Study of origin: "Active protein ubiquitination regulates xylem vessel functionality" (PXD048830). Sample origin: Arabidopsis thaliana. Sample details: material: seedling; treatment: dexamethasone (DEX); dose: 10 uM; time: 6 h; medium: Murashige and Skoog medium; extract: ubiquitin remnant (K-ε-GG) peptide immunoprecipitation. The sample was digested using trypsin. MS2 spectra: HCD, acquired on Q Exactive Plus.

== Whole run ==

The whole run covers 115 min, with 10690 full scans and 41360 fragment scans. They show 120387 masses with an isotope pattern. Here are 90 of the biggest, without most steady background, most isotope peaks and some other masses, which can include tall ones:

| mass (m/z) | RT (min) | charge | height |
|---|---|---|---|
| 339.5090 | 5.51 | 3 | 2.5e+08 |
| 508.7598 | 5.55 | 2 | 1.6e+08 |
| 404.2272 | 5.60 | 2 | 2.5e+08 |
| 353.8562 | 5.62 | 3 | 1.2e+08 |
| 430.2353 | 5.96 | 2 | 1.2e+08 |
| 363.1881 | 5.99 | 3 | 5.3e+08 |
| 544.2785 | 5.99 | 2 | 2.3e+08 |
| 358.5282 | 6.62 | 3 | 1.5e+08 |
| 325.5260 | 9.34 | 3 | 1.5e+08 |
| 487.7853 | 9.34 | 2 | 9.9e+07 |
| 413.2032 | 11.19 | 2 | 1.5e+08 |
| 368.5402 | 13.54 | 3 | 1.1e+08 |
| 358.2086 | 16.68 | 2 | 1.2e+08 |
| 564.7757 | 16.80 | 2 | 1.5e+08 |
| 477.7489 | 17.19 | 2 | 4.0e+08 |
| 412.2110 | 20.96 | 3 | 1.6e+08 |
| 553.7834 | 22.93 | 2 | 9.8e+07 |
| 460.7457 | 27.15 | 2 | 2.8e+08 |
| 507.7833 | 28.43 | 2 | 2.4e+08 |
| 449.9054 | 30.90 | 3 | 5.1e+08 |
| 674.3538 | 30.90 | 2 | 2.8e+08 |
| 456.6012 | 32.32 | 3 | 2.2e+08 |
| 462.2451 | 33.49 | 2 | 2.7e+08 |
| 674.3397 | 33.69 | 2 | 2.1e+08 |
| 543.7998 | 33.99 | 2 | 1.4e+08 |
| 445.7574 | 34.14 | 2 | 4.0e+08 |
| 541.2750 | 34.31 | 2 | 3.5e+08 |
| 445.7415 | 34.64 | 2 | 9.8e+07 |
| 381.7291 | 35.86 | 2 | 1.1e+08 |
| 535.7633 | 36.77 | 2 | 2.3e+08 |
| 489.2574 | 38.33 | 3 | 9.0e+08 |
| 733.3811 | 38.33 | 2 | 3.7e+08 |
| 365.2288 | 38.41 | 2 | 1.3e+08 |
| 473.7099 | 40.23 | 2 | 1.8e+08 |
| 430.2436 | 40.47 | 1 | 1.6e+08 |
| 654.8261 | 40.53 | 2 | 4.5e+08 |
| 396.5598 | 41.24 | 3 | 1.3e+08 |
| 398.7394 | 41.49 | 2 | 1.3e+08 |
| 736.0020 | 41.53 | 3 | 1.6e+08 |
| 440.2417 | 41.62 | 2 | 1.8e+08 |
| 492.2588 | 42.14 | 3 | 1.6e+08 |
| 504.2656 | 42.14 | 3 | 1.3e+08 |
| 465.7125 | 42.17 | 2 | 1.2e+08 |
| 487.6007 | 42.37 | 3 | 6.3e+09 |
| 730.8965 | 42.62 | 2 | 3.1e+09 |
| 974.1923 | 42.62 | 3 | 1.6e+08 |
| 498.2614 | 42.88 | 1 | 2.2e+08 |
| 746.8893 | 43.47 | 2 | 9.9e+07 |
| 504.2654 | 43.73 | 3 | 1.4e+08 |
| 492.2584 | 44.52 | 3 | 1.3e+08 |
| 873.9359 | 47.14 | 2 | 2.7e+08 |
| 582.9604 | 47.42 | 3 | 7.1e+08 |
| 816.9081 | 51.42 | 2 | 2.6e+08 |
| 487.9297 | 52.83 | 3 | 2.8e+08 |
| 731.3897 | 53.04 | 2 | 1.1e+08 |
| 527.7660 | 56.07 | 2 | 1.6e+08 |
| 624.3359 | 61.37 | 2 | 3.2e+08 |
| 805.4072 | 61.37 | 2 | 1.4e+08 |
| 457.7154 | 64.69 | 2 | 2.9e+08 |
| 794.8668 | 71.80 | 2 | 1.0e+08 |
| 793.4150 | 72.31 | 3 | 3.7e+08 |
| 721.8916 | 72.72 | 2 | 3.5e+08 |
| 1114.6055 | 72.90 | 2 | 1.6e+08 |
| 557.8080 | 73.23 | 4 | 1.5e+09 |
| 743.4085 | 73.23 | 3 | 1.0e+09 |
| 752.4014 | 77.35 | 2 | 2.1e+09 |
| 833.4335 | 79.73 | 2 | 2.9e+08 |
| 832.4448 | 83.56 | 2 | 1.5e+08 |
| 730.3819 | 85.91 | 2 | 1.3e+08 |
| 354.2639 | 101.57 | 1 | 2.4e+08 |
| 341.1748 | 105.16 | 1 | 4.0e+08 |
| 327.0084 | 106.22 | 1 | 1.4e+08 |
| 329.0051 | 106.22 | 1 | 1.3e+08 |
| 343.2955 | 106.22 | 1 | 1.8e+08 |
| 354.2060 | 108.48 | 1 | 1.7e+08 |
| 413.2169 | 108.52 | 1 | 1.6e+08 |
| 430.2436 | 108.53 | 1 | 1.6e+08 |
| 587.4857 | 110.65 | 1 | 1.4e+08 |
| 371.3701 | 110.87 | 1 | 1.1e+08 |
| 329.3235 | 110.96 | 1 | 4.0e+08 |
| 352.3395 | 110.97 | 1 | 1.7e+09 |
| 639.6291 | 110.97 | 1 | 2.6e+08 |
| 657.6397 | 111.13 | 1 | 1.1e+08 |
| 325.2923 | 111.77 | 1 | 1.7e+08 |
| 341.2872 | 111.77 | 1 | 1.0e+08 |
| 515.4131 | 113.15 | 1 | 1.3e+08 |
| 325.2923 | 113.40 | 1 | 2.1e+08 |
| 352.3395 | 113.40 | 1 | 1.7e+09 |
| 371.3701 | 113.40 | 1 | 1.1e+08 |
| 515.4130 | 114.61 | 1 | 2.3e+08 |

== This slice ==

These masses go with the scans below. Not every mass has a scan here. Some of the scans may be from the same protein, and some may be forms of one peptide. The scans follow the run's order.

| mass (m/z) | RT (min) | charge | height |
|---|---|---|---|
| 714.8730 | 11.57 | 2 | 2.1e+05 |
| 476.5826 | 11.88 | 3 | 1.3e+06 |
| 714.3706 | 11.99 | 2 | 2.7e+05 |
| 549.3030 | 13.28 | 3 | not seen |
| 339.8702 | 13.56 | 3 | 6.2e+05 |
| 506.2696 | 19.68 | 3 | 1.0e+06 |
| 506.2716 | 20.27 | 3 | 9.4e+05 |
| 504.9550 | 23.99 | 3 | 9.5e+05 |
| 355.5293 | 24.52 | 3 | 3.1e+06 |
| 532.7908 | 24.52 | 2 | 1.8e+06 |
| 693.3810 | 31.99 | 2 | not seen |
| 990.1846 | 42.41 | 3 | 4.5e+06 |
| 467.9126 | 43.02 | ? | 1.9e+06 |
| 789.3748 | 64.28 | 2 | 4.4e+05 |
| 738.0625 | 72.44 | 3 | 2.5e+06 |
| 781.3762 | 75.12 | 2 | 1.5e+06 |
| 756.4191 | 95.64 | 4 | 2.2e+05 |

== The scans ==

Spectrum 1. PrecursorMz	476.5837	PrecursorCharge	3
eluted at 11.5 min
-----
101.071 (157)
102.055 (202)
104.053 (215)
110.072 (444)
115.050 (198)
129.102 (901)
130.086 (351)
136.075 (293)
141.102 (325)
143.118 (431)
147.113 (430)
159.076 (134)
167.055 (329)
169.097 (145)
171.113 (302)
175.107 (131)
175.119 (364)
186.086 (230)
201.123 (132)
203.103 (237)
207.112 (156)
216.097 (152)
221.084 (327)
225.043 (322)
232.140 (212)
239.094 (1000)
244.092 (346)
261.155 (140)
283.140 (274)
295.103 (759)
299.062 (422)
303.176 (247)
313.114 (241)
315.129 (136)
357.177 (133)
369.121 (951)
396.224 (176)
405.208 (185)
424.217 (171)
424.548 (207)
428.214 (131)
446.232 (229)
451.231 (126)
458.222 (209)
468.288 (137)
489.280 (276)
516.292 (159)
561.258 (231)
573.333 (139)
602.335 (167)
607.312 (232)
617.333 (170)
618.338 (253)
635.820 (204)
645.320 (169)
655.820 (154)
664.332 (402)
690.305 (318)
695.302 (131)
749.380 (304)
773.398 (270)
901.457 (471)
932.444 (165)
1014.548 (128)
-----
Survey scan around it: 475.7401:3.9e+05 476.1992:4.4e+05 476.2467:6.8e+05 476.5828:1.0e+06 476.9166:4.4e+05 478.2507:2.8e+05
Putative IDs:
1. VANELGAGNGK(+114.04)GAR (0.99)
Source protein: Protein DETOXIFICATION 26 (DTX26, Q1PDX9) (or a close relative)
Assignments: 102.06 = E immonium, 143.12 = a(2), 171.11 = b(2), 175.12 = y(1), 303.18 = y(3), 451.23 = y(9)²⁺, 602.34 = y(5), 773.40 = y(7), 901.46 = y(9), 1014.55 = y(10)

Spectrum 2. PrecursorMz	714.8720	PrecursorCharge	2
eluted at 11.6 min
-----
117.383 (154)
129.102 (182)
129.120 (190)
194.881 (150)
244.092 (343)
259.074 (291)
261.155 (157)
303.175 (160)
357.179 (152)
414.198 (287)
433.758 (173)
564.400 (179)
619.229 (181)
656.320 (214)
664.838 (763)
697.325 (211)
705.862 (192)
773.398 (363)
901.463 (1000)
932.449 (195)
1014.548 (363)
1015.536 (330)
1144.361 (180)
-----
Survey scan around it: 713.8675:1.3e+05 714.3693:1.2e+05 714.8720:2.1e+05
Putative IDs:
1. VANELGAGNGK(+114.04)GAR with an M+1 precursor (0.90)
Source protein: Protein DETOXIFICATION 26 (DTX26, Q1PDX9) (or a close relative)
Assignments: 244.09 = NE internal, 303.18 = y(3), 357.18 = NEL internal, 414.20 = b(4), 656.32 = y(13)-NH3²⁺, 664.84 = y(13)²⁺, 705.86 = p-NH3²⁺, 773.40 = y(7), 901.46 = y(9), 1014.55 = y(10)

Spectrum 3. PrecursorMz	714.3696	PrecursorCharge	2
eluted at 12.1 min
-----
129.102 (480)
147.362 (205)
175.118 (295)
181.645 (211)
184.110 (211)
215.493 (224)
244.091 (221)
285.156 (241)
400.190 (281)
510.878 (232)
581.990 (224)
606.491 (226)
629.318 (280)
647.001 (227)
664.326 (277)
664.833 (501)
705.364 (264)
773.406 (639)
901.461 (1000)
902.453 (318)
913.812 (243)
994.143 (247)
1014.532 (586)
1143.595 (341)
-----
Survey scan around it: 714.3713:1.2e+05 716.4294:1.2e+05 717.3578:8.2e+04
Same neutral mass as scan 1, in a different charge state. Shared peaks include that scan's y(1), y(7), y(9) and y(10).
Putative IDs:
1. VANELGAGNGK(+114.04)GAR (0.99)
Source protein: Protein DETOXIFICATION 26 (DTX26, Q1PDX9) (or a close relative)
Assignments: 175.12 = y(1), 244.09 = NE internal, 285.16 = b(3), 629.32 = y(12)²⁺, 664.83 = y(13)²⁺, 705.36 = p-H2O²⁺, 773.41 = y(7), 901.46 = y(9), 1014.53 = y(10), 1143.60 = y(11)

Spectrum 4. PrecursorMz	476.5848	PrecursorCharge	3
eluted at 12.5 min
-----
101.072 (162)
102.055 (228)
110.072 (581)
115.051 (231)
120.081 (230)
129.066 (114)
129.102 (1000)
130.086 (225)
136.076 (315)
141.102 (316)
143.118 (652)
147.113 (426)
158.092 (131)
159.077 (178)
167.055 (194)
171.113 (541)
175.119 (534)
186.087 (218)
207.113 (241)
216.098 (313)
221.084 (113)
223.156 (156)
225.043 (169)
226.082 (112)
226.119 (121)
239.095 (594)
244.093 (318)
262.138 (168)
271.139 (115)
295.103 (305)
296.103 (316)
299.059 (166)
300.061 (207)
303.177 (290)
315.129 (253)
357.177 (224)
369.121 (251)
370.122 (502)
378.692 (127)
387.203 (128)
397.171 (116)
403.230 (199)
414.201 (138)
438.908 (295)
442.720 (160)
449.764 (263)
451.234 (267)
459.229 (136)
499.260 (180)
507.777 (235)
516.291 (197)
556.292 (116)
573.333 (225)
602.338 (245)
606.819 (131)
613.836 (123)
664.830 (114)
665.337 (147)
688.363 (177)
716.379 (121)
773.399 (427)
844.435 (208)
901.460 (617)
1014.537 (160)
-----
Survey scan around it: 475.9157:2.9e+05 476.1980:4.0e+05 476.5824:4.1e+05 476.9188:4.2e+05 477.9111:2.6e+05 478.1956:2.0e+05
The same precursor as scan 1. The peaks in common include that scan's b(2), y(1), y(3), y(5), y(7), y(9), y(9)²⁺ and y(10).
Putative IDs:
1. VANELGAGNGK(+114.04)GAR (0.99)
Source protein: Protein DETOXIFICATION 26 (DTX26, Q1PDX9) (or a close relative)
Assignments: 102.06 = E immonium, 143.12 = a(2), 158.09 = y(1)-NH3, 171.11 = b(2), 175.12 = y(1), 186.09 = GAG internal, 303.18 = y(3), 315.13 = ANE internal, 357.18 = NEL internal, 378.69 = y(7)-NH3²⁺, 387.20 = y(7)²⁺, 397.17 = b(4)-NH3, 414.20 = b(4), 442.72 = y(9)-NH3²⁺, 451.23 = y(9)²⁺, 499.26 = y(10)-NH3²⁺, 507.78 = y(10)²⁺, 602.34 = y(5), 664.83 = y(13)²⁺, 665.34 = y(13)²⁺ iso1, 716.38 = y(6), 773.40 = y(7), 844.44 = y(8), 901.46 = y(9), 1014.54 = y(10)

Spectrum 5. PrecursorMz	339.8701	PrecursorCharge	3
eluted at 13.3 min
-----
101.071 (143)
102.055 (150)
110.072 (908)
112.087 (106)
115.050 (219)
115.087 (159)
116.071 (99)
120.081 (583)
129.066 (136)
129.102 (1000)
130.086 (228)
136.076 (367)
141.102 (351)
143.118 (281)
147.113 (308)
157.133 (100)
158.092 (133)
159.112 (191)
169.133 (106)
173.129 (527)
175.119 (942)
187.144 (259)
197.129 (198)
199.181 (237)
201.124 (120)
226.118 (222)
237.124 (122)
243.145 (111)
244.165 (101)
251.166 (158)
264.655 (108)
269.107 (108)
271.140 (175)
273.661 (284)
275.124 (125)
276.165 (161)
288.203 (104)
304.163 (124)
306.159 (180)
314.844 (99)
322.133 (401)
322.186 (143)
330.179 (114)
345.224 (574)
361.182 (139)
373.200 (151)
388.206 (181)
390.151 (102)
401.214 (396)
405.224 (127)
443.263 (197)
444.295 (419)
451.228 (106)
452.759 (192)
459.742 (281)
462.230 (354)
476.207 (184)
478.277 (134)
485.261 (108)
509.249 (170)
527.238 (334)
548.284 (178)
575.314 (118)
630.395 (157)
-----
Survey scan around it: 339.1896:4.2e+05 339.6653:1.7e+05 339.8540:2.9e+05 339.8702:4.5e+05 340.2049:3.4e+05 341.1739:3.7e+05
Putative IDs:
1. IHHSVVGLR (0.99)
Source protein: Glucose-1-phosphate adenylyltransferase small subunit, chloroplastic (APS1, P55228)
Assignments: 110.07 = H immonium, 112.09 = R-NH3 immonium, 158.09 = y(1)-NH3, 175.12 = y(1), 288.20 = y(2), 345.22 = y(3), 388.21 = b(3), 444.30 = y(4), 452.76 = y(8)²⁺, 630.40 = y(6)

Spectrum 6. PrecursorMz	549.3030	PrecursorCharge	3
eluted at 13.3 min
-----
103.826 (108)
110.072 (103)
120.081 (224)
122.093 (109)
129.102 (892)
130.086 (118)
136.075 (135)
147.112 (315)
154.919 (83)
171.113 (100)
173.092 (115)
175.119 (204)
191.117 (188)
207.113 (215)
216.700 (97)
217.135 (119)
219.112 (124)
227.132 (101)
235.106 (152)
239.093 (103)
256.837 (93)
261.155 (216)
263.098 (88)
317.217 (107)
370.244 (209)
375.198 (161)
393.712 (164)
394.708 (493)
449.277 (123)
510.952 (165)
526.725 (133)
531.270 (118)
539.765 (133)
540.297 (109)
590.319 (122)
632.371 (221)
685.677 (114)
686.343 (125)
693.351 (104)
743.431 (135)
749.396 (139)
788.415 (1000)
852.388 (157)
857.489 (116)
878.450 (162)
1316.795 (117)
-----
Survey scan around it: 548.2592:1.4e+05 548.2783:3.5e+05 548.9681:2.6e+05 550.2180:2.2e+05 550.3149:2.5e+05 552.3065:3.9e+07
Putative IDs:
1. KQIASSK(+114.04)PTGSEGLK with an M+1 precursor (0.85)
Source protein: Trans-cinnamate 4-monooxygenase (CYP73A5, P92994)
Assignments: 120.08 = b(2)-H2O²⁺, 129.10 = y(1)-H2O, 130.09 = y(1)-NH3, 147.11 = y(1), 317.22 = y(3), 370.24 = b(3), 394.71 = y(8)²⁺, 590.32 = y(6), 693.35 = b(13)²⁺, 788.42 = y(8), 857.49 = b(7)

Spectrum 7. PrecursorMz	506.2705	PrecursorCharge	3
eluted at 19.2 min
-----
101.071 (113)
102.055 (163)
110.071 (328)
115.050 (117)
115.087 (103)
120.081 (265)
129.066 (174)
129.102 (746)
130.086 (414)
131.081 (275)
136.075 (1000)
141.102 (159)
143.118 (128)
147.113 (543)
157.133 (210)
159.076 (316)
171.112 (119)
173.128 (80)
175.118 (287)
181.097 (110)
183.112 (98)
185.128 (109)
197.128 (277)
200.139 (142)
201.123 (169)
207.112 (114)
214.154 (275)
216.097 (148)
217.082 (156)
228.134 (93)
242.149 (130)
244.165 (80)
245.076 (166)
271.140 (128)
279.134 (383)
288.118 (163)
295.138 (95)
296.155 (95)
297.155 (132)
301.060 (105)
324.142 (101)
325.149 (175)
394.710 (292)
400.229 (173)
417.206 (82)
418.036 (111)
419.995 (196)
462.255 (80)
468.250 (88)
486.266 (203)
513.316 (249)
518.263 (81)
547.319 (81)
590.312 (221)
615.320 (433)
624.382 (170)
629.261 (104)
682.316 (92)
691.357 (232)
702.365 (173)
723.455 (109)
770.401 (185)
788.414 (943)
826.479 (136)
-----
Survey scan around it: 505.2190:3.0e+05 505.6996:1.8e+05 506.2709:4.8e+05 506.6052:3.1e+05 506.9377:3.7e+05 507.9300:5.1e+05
Putative IDs:
1. QIASSK(+114.04)PTGSEGLK (0.90)
Source protein: Trans-cinnamate 4-monooxygenase (CYP73A5, P92994)
Assignments: 101.07 = a(1), 102.06 = E immonium, 129.10 = y(1)-H2O, 130.09 = y(1)-NH3, 147.11 = y(1), 214.15 = a(2), 242.15 = b(2), 296.16 = b(3)-NH3, 394.71 = y(8)²⁺, 417.21 = SSK(+114.04) internal, 590.31 = y(6), 691.36 = y(7), 770.40 = y(8)-H2O, 788.41 = y(8)

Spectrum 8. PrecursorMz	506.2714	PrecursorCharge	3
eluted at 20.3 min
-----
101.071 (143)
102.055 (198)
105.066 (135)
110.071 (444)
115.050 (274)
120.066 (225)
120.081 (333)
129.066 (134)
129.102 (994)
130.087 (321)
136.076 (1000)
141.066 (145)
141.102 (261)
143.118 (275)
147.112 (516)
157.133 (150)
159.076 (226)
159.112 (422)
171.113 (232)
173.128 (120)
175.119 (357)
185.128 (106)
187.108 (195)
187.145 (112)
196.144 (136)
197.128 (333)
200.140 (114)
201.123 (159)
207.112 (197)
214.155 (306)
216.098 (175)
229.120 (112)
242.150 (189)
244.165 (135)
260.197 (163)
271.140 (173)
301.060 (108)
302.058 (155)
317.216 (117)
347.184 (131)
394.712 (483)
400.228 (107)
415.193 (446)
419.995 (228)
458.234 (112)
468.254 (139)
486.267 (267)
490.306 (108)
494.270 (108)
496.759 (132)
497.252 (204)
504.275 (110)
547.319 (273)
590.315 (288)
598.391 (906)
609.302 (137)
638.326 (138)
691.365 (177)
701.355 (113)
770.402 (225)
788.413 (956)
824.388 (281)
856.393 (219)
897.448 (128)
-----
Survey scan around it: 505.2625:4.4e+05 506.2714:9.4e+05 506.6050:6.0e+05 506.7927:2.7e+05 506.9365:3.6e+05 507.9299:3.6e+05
Same precursor as scan 7. Shared peaks include that scan's b(2), y(1), y(6), y(7), y(8) and y(8)²⁺.
Putative IDs:
1. QIASSK(+114.04)PTGSEGLK (0.99)
Source protein: Trans-cinnamate 4-monooxygenase (CYP73A5, P92994)
Assignments: 101.07 = a(1), 102.06 = E immonium, 129.10 = y(1)-H2O, 130.09 = y(1)-NH3, 147.11 = y(1), 159.11 = y(3)²⁺, 214.16 = a(2), 242.15 = b(2), 260.20 = y(2), 317.22 = y(3), 394.71 = y(8)²⁺, 590.32 = y(6), 638.33 = y(12)²⁺, 691.37 = y(7), 770.40 = y(8)-H2O, 788.41 = y(8)

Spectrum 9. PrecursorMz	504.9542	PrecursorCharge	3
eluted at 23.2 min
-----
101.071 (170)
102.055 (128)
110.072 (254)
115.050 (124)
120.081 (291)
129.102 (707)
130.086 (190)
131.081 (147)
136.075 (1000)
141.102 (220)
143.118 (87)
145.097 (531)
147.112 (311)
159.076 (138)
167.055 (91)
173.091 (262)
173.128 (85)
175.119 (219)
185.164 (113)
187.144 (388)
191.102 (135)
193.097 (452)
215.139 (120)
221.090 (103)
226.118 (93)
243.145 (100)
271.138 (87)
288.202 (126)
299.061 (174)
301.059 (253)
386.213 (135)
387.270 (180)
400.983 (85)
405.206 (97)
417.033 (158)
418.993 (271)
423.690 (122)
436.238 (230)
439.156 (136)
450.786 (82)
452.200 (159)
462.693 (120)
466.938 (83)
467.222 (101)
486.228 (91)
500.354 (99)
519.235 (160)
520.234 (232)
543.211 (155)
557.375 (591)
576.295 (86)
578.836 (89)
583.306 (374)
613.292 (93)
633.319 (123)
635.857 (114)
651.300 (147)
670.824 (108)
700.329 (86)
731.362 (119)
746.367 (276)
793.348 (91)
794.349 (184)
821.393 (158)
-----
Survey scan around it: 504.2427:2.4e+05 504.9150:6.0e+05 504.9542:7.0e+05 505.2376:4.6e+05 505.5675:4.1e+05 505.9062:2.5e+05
Putative IDs:
1. KNPDSATK(+114.04)GIVLR (0.90)
Source protein: Trans-cinnamate 4-monooxygenase (CYP73A5, P92994)
Assignments: 175.12 = y(1), 226.12 = b(2)-NH3, 243.15 = b(2), 288.20 = y(2), 387.27 = y(3), 450.79 = y(7)²⁺, 500.35 = y(4), 557.38 = y(5), 613.29 = b(6), 635.86 = y(11)²⁺

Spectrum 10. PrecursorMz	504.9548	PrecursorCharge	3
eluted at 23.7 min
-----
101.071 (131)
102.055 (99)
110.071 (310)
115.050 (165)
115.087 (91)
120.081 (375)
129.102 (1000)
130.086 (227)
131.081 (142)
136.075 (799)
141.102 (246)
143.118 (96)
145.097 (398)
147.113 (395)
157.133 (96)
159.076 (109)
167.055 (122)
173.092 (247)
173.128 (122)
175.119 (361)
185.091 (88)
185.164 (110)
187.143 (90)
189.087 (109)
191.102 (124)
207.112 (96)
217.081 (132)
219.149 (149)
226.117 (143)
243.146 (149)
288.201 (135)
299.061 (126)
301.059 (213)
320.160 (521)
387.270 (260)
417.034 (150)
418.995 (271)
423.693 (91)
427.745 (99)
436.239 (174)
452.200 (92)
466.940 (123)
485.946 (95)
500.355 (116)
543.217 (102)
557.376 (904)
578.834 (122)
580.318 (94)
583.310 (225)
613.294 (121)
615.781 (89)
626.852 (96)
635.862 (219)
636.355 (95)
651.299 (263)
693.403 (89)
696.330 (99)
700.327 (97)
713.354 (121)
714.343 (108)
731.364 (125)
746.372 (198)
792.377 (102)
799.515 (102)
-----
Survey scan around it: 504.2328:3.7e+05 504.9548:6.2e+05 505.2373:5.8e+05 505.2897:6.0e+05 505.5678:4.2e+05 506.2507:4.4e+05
The same precursor as scan 9. The peaks in common include scan 9's b(2), b(6), y(1), y(2), y(3), y(4), y(5) and y(11)²⁺.
Putative IDs:
1. KNPDSATK(+114.04)GIVLR (0.99)
Source protein: Trans-cinnamate 4-monooxygenase (CYP73A5, P92994)
Assignments: 175.12 = y(1), 226.12 = b(2)-NH3, 243.15 = b(2), 288.20 = y(2), 387.27 = y(3), 500.36 = y(4), 557.38 = y(5), 613.29 = b(6), 626.85 = y(11)-H2O²⁺, 635.86 = y(11)²⁺, 696.33 = b(7)-H2O, 714.34 = b(7), 799.52 = y(6)

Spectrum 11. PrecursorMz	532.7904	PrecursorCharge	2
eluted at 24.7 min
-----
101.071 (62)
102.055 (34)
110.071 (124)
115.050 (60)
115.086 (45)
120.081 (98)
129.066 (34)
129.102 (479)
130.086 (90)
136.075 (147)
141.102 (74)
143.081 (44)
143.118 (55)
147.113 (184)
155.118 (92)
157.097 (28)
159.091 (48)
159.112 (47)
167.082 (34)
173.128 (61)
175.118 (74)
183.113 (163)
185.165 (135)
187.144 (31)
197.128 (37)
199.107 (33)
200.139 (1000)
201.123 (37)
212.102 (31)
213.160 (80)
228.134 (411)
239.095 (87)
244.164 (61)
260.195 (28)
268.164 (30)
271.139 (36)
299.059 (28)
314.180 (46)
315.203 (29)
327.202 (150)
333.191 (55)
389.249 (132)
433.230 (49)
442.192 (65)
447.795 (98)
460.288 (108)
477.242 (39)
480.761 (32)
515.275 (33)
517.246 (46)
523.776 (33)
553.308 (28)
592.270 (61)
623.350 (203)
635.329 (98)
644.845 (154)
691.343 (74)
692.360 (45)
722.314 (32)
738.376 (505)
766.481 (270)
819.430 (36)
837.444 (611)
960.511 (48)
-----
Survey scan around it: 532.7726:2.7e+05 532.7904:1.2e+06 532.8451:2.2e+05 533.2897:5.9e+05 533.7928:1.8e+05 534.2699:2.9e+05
Putative IDs:
1. NLVDYAK(+114.04)K (0.99)
Source protein: Trans-cinnamate 4-monooxygenase (CYP73A5, P92994)
Assignments: 129.10 = y(1)-H2O, 130.09 = y(1)-NH3, 136.08 = Y immonium, 147.11 = y(1), 185.17 = LV-CO internal, 200.14 = a(2), 213.16 = LV internal, 228.13 = b(2), 314.18 = AK(+114.04) internal, 327.20 = b(3), 389.25 = y(2), 460.29 = y(3), 477.24 = YAK(+114.04) internal, 592.27 = DYAK(+114.04) internal, 623.35 = y(4), 738.38 = y(5), 819.43 = y(6)-H2O, 837.44 = y(6)

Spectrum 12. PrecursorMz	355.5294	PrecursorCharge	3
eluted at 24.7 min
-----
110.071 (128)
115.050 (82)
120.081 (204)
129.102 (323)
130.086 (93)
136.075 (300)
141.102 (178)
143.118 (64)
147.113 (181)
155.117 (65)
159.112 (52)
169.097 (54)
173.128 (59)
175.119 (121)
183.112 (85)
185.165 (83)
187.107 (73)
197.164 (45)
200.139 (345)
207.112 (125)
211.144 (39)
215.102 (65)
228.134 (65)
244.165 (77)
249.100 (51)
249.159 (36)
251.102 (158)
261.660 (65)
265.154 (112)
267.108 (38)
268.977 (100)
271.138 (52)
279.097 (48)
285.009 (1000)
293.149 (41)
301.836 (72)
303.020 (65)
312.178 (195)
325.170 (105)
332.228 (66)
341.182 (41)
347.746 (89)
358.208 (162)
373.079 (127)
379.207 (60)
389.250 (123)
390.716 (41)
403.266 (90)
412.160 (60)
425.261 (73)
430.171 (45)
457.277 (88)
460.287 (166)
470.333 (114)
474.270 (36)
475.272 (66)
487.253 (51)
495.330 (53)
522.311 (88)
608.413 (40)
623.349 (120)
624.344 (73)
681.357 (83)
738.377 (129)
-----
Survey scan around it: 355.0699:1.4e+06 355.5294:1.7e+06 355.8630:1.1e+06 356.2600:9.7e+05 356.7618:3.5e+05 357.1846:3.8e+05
The same neutral mass as scan 11, at another charge and at about the same time. Recurring here: scan 11's b(2), y(1), y(2), y(3), y(4) and y(5).
Putative IDs:
1. NLVDYAK(+114.04)K (0.99)
Source protein: Trans-cinnamate 4-monooxygenase (CYP73A5, P92994)
Assignments: 129.10 = y(1)-H2O, 130.09 = y(1)-NH3, 136.08 = Y immonium, 147.11 = y(1), 200.14 = a(2), 228.13 = b(2), 312.18 = y(4)²⁺, 389.25 = y(2), 460.29 = y(3), 623.35 = y(4), 738.38 = y(5)

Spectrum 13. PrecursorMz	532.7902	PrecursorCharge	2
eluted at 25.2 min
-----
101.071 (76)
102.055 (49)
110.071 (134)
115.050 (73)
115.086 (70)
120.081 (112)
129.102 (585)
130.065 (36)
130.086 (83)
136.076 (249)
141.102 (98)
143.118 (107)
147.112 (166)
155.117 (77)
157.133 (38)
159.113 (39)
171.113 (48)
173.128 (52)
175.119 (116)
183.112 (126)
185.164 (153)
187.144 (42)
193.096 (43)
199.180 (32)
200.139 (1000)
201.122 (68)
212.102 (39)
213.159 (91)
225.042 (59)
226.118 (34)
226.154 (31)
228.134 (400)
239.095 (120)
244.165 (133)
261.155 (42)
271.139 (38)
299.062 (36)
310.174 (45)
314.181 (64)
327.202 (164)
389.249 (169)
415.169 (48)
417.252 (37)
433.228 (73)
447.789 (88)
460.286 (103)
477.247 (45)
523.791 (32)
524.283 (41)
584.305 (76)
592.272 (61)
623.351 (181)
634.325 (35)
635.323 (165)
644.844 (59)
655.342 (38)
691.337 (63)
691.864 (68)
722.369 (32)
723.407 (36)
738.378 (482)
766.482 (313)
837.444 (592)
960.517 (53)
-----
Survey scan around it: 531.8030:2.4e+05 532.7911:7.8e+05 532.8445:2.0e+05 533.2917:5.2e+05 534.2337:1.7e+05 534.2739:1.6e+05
Same precursor as scan 11. Recurring here: scan 11's b(2), b(3), y(1), y(2), y(3), y(4), y(5) and y(6).
Putative IDs:
1. NLVDYAK(+114.04)K (0.99)
Source protein: Trans-cinnamate 4-monooxygenase (CYP73A5, P92994)
Assignments: 129.10 = y(1)-H2O, 130.09 = y(1)-NH3, 136.08 = Y immonium, 147.11 = y(1), 185.16 = LV-CO internal, 200.14 = a(2), 213.16 = LV internal, 228.13 = b(2), 310.17 = b(3)-NH3, 314.18 = AK(+114.04) internal, 327.20 = b(3), 389.25 = y(2), 460.29 = y(3), 477.25 = YAK(+114.04) internal, 592.27 = DYAK(+114.04) internal, 623.35 = y(4), 738.38 = y(5), 837.44 = y(6)

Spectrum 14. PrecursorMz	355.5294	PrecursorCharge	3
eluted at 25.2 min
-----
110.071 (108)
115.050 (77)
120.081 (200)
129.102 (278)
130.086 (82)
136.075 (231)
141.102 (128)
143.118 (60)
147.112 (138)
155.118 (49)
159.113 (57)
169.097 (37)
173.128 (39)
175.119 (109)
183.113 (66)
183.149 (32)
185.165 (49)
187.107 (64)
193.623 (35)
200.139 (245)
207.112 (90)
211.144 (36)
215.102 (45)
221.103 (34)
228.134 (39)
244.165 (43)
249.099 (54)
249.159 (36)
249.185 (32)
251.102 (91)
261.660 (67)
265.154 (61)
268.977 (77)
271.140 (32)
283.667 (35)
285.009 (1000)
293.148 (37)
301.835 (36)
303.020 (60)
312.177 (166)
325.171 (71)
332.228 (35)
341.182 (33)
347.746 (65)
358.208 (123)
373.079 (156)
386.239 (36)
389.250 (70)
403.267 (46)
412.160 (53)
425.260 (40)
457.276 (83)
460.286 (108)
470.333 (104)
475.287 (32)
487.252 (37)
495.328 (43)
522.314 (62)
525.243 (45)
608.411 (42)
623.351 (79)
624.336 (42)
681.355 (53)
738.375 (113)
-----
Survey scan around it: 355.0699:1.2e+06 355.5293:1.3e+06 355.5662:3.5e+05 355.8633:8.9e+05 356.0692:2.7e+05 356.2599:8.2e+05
Same precursor as scan 12. Shared peaks include scan 12's b(2), y(1), y(2), y(3), y(4), y(4)²⁺ and y(5).
Putative IDs:
1. NLVDYAK(+114.04)K (0.99)
Source protein: Trans-cinnamate 4-monooxygenase (CYP73A5, P92994)
Assignments: 129.10 = y(1)-H2O, 130.09 = y(1)-NH3, 136.08 = Y immonium, 147.11 = y(1), 200.14 = a(2), 228.13 = b(2), 312.18 = y(4)²⁺, 389.25 = y(2), 460.29 = y(3), 623.35 = y(4), 738.38 = y(5)

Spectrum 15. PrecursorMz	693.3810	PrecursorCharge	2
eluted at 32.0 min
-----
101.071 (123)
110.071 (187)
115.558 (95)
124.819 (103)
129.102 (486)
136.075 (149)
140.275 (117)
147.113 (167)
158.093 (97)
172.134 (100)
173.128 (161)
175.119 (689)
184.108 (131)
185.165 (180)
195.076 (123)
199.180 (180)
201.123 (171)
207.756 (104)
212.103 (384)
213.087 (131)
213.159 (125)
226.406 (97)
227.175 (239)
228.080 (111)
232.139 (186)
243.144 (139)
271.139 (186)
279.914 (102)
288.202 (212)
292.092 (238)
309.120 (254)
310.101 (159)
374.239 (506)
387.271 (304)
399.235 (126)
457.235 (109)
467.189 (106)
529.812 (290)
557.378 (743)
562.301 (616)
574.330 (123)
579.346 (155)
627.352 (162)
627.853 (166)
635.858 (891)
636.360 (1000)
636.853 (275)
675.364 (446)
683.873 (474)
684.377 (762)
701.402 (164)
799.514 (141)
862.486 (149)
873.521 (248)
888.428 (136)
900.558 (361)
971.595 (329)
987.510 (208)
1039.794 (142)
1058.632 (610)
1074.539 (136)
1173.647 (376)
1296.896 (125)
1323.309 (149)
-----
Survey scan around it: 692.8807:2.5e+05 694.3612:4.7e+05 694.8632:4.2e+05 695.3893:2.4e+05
Putative IDs:
1. NPDSATK(+114.04)GIVLR with an M+1 precursor (0.99)
Source protein: Trans-cinnamate 4-monooxygenase (CYP73A5, P92994)
Assignments: 158.09 = y(1)-NH3, 175.12 = y(1), 184.11 = a(2), 185.17 = IV-CO internal, 195.08 = b(2)-NH3, 212.10 = b(2), 213.09 = PD internal, 213.16 = IV internal, 288.20 = y(2), 309.12 = b(3)-H2O, 310.10 = b(3)-NH3, 387.27 = y(3), 467.19 = b(5)-H2O, 529.81 = y(9)²⁺, 557.38 = y(5), 627.35 = y(11)-NH3²⁺, 627.85 = y(11)-NH3²⁺ iso1, 635.86 = y(11)²⁺, 636.36 = y(11)²⁺ iso1, 683.87 = p-H2O²⁺, 684.38 = p-NH3²⁺, 799.51 = y(6), 900.56 = y(7), 971.60 = y(8), 1058.63 = y(9), 1173.65 = y(10)

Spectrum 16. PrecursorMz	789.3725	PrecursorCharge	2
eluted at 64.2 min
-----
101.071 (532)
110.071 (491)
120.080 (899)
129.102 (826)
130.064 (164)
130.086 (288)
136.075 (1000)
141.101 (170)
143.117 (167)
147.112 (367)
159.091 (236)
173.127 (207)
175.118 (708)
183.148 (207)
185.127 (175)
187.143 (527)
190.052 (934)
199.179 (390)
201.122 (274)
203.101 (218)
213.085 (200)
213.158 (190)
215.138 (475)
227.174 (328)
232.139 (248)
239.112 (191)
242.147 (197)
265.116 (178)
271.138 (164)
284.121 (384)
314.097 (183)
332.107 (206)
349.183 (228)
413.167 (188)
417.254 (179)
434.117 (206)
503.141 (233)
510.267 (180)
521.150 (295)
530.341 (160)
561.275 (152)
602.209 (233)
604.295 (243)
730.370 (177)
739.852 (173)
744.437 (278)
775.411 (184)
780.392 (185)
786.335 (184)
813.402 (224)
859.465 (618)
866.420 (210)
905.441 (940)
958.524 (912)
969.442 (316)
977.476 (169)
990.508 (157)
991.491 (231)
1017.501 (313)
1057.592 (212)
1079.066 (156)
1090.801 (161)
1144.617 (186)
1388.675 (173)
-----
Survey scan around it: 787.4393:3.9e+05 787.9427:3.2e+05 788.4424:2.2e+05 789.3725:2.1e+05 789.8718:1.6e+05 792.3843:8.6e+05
Putative IDs:
1. (+42.01)-M(+15.99)EDSVVDDVIK(+114.04)R (0.90)
Source protein: Serine/threonine-protein phosphatase PP1 isozyme 3 (TOPP3, P48483)
Assignments: 175.12 = y(1), 190.05 = b(1), 314.10 = EDS-H2O internal, 332.11 = EDS internal, 417.25 = y(2), 434.12 = b(3), 503.14 = b(4)-H2O, 521.15 = b(4), 530.34 = y(3), 602.21 = b(5)-H2O, 744.44 = y(5), 859.47 = y(6), 958.52 = y(7), 1057.59 = y(8), 1144.62 = y(9), 1388.68 = y(11)

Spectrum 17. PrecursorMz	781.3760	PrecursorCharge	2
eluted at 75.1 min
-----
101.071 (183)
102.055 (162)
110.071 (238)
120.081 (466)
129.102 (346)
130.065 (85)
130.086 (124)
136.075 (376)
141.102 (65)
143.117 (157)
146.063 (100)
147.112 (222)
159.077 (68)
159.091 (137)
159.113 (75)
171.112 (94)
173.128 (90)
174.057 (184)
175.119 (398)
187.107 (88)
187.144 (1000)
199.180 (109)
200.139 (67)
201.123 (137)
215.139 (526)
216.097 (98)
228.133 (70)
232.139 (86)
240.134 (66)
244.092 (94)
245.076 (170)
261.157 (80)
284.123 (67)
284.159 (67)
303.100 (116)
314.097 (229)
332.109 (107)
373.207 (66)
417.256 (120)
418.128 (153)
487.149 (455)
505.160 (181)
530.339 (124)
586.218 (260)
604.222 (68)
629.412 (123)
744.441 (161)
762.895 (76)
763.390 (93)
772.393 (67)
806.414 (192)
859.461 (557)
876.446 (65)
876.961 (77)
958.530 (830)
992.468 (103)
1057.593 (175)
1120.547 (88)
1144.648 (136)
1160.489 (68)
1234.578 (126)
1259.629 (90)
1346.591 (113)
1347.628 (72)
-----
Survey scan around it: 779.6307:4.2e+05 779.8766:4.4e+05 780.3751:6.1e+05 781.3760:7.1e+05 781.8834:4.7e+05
Against scan 16, this peptide measures about 15.99 Da lighter. Recurring here: scan 16's y(1), y(2), y(3), y(5), y(6), y(7) and y(8). Moved by the same mass: scan 16's b(1) to 174.06, b(3) to 418.13, b(4) to 505.16.
Putative IDs:
1. (+42.01)-MEDSVVDDVIK(+114.04)R (0.90)
Source protein: Serine/threonine-protein phosphatase PP1 isozyme 3 (TOPP3, P48483)
Assignments: 102.06 = E immonium, 146.06 = a(1), 174.06 = b(1), 175.12 = y(1), 303.10 = b(2), 314.10 = EDS-H2O internal, 332.11 = EDS internal, 417.26 = y(2), 418.13 = b(3), 487.15 = b(4)-H2O, 505.16 = b(4), 530.34 = y(3), 586.22 = b(5)-H2O, 604.22 = b(5), 629.41 = y(4), 744.44 = y(5), 859.46 = y(6), 958.53 = y(7), 1057.59 = y(8)

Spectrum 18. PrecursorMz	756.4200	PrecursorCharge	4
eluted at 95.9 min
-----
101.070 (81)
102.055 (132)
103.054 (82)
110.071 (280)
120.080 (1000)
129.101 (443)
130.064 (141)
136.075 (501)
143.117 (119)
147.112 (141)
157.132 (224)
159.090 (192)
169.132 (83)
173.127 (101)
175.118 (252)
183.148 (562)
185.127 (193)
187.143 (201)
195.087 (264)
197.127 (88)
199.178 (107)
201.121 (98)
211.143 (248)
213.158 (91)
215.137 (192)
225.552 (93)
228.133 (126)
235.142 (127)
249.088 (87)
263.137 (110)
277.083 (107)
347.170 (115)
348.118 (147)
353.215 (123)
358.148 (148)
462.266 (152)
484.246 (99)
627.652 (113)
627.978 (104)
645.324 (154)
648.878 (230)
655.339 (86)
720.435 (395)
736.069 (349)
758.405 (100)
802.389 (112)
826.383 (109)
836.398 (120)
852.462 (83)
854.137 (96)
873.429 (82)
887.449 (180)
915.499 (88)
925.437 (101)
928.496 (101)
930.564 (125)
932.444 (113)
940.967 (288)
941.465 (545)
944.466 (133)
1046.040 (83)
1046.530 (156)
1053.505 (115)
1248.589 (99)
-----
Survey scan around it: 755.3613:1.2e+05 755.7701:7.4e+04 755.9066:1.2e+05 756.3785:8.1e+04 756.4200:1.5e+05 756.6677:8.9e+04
Putative IDs:
1. LK(+114.04)LPPGPIPIPIFGNWLQVGDDLNHR with an M+2 precursor (0.35)
2. LK(+114.04)LPPGPIPIPIFGN(+0.98)WLQVGDDLNHR with an M+1 precursor (0.30)
Either deamidation, or the instrument picked a heavier isotope.
Source protein: Trans-cinnamate 4-monooxygenase (CYP73A5, P92994), if the peptide is right
Assignments (first sequence): 101.07 = Q immonium, 110.07 = H immonium, 120.08 = F immonium, 159.09 = W immonium, 175.12 = y(1), 358.15 = GNW internal, 462.27 = PPGPI internal, 627.65 = y(16)³⁺, 720.44 = b(6), 826.38 = y(7), 925.44 = y(8), 930.56 = b(8), 932.44 = y(16)-NH3²⁺, 940.97 = y(16)²⁺, 941.47 = y(16)²⁺ iso1, 1046.04 = y(18)²⁺, 1053.51 = y(9)

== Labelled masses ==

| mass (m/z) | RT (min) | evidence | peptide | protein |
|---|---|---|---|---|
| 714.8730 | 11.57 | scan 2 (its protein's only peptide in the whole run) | VANELGAGNGK(+114.04)GAR with an M+1 precursor | DTX26 (or a close relative) (rests on one peptide) |
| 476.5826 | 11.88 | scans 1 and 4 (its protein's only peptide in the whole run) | VANELGAGNGK(+114.04)GAR | DTX26 (or a close relative) (rests on one peptide) |
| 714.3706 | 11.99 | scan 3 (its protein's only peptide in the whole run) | VANELGAGNGK(+114.04)GAR | DTX26 (or a close relative) (rests on one peptide) |
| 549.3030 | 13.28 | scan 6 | KQIASSK(+114.04)PTGSEGLK with an M+1 precursor | CYP73A5 |
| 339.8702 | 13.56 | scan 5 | IHHSVVGLR | APS1 |
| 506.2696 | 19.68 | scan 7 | QIASSK(+114.04)PTGSEGLK | CYP73A5 |
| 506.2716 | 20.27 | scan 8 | QIASSK(+114.04)PTGSEGLK | CYP73A5 |
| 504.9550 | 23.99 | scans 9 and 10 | KNPDSATK(+114.04)GIVLR | CYP73A5 |
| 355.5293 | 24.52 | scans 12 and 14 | NLVDYAK(+114.04)K | CYP73A5 |
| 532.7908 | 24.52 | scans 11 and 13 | NLVDYAK(+114.04)K | CYP73A5 |
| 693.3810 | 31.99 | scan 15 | NPDSATK(+114.04)GIVLR with an M+1 precursor | CYP73A5 |
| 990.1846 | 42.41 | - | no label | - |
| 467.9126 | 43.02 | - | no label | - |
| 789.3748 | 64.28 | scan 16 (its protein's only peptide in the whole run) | (+42.01)-M(+15.99)EDSVVDDVIK(+114.04)R | TOPP3 (rests on one peptide) |
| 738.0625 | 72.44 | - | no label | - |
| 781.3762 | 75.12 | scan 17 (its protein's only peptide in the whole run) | (+42.01)-MEDSVVDDVIK(+114.04)R | TOPP3 (rests on one peptide) |
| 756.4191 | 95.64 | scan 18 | LK(+114.04)LPPGPIPIPIFGNWLQVGDDLNHR with an M+2 precursor (only a guess) | CYP73A5, if the peptide is right |

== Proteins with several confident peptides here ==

- Scans 6, 7, 8, 9, 10, 11, 12, 13, 14 and 15: 5 peptides of Trans-cinnamate 4-monooxygenase (CYP73A5, P92994). These scans cover residues 57-64, 163-175 and 262-276 of its 505 residues. Scan 18 may belong here too.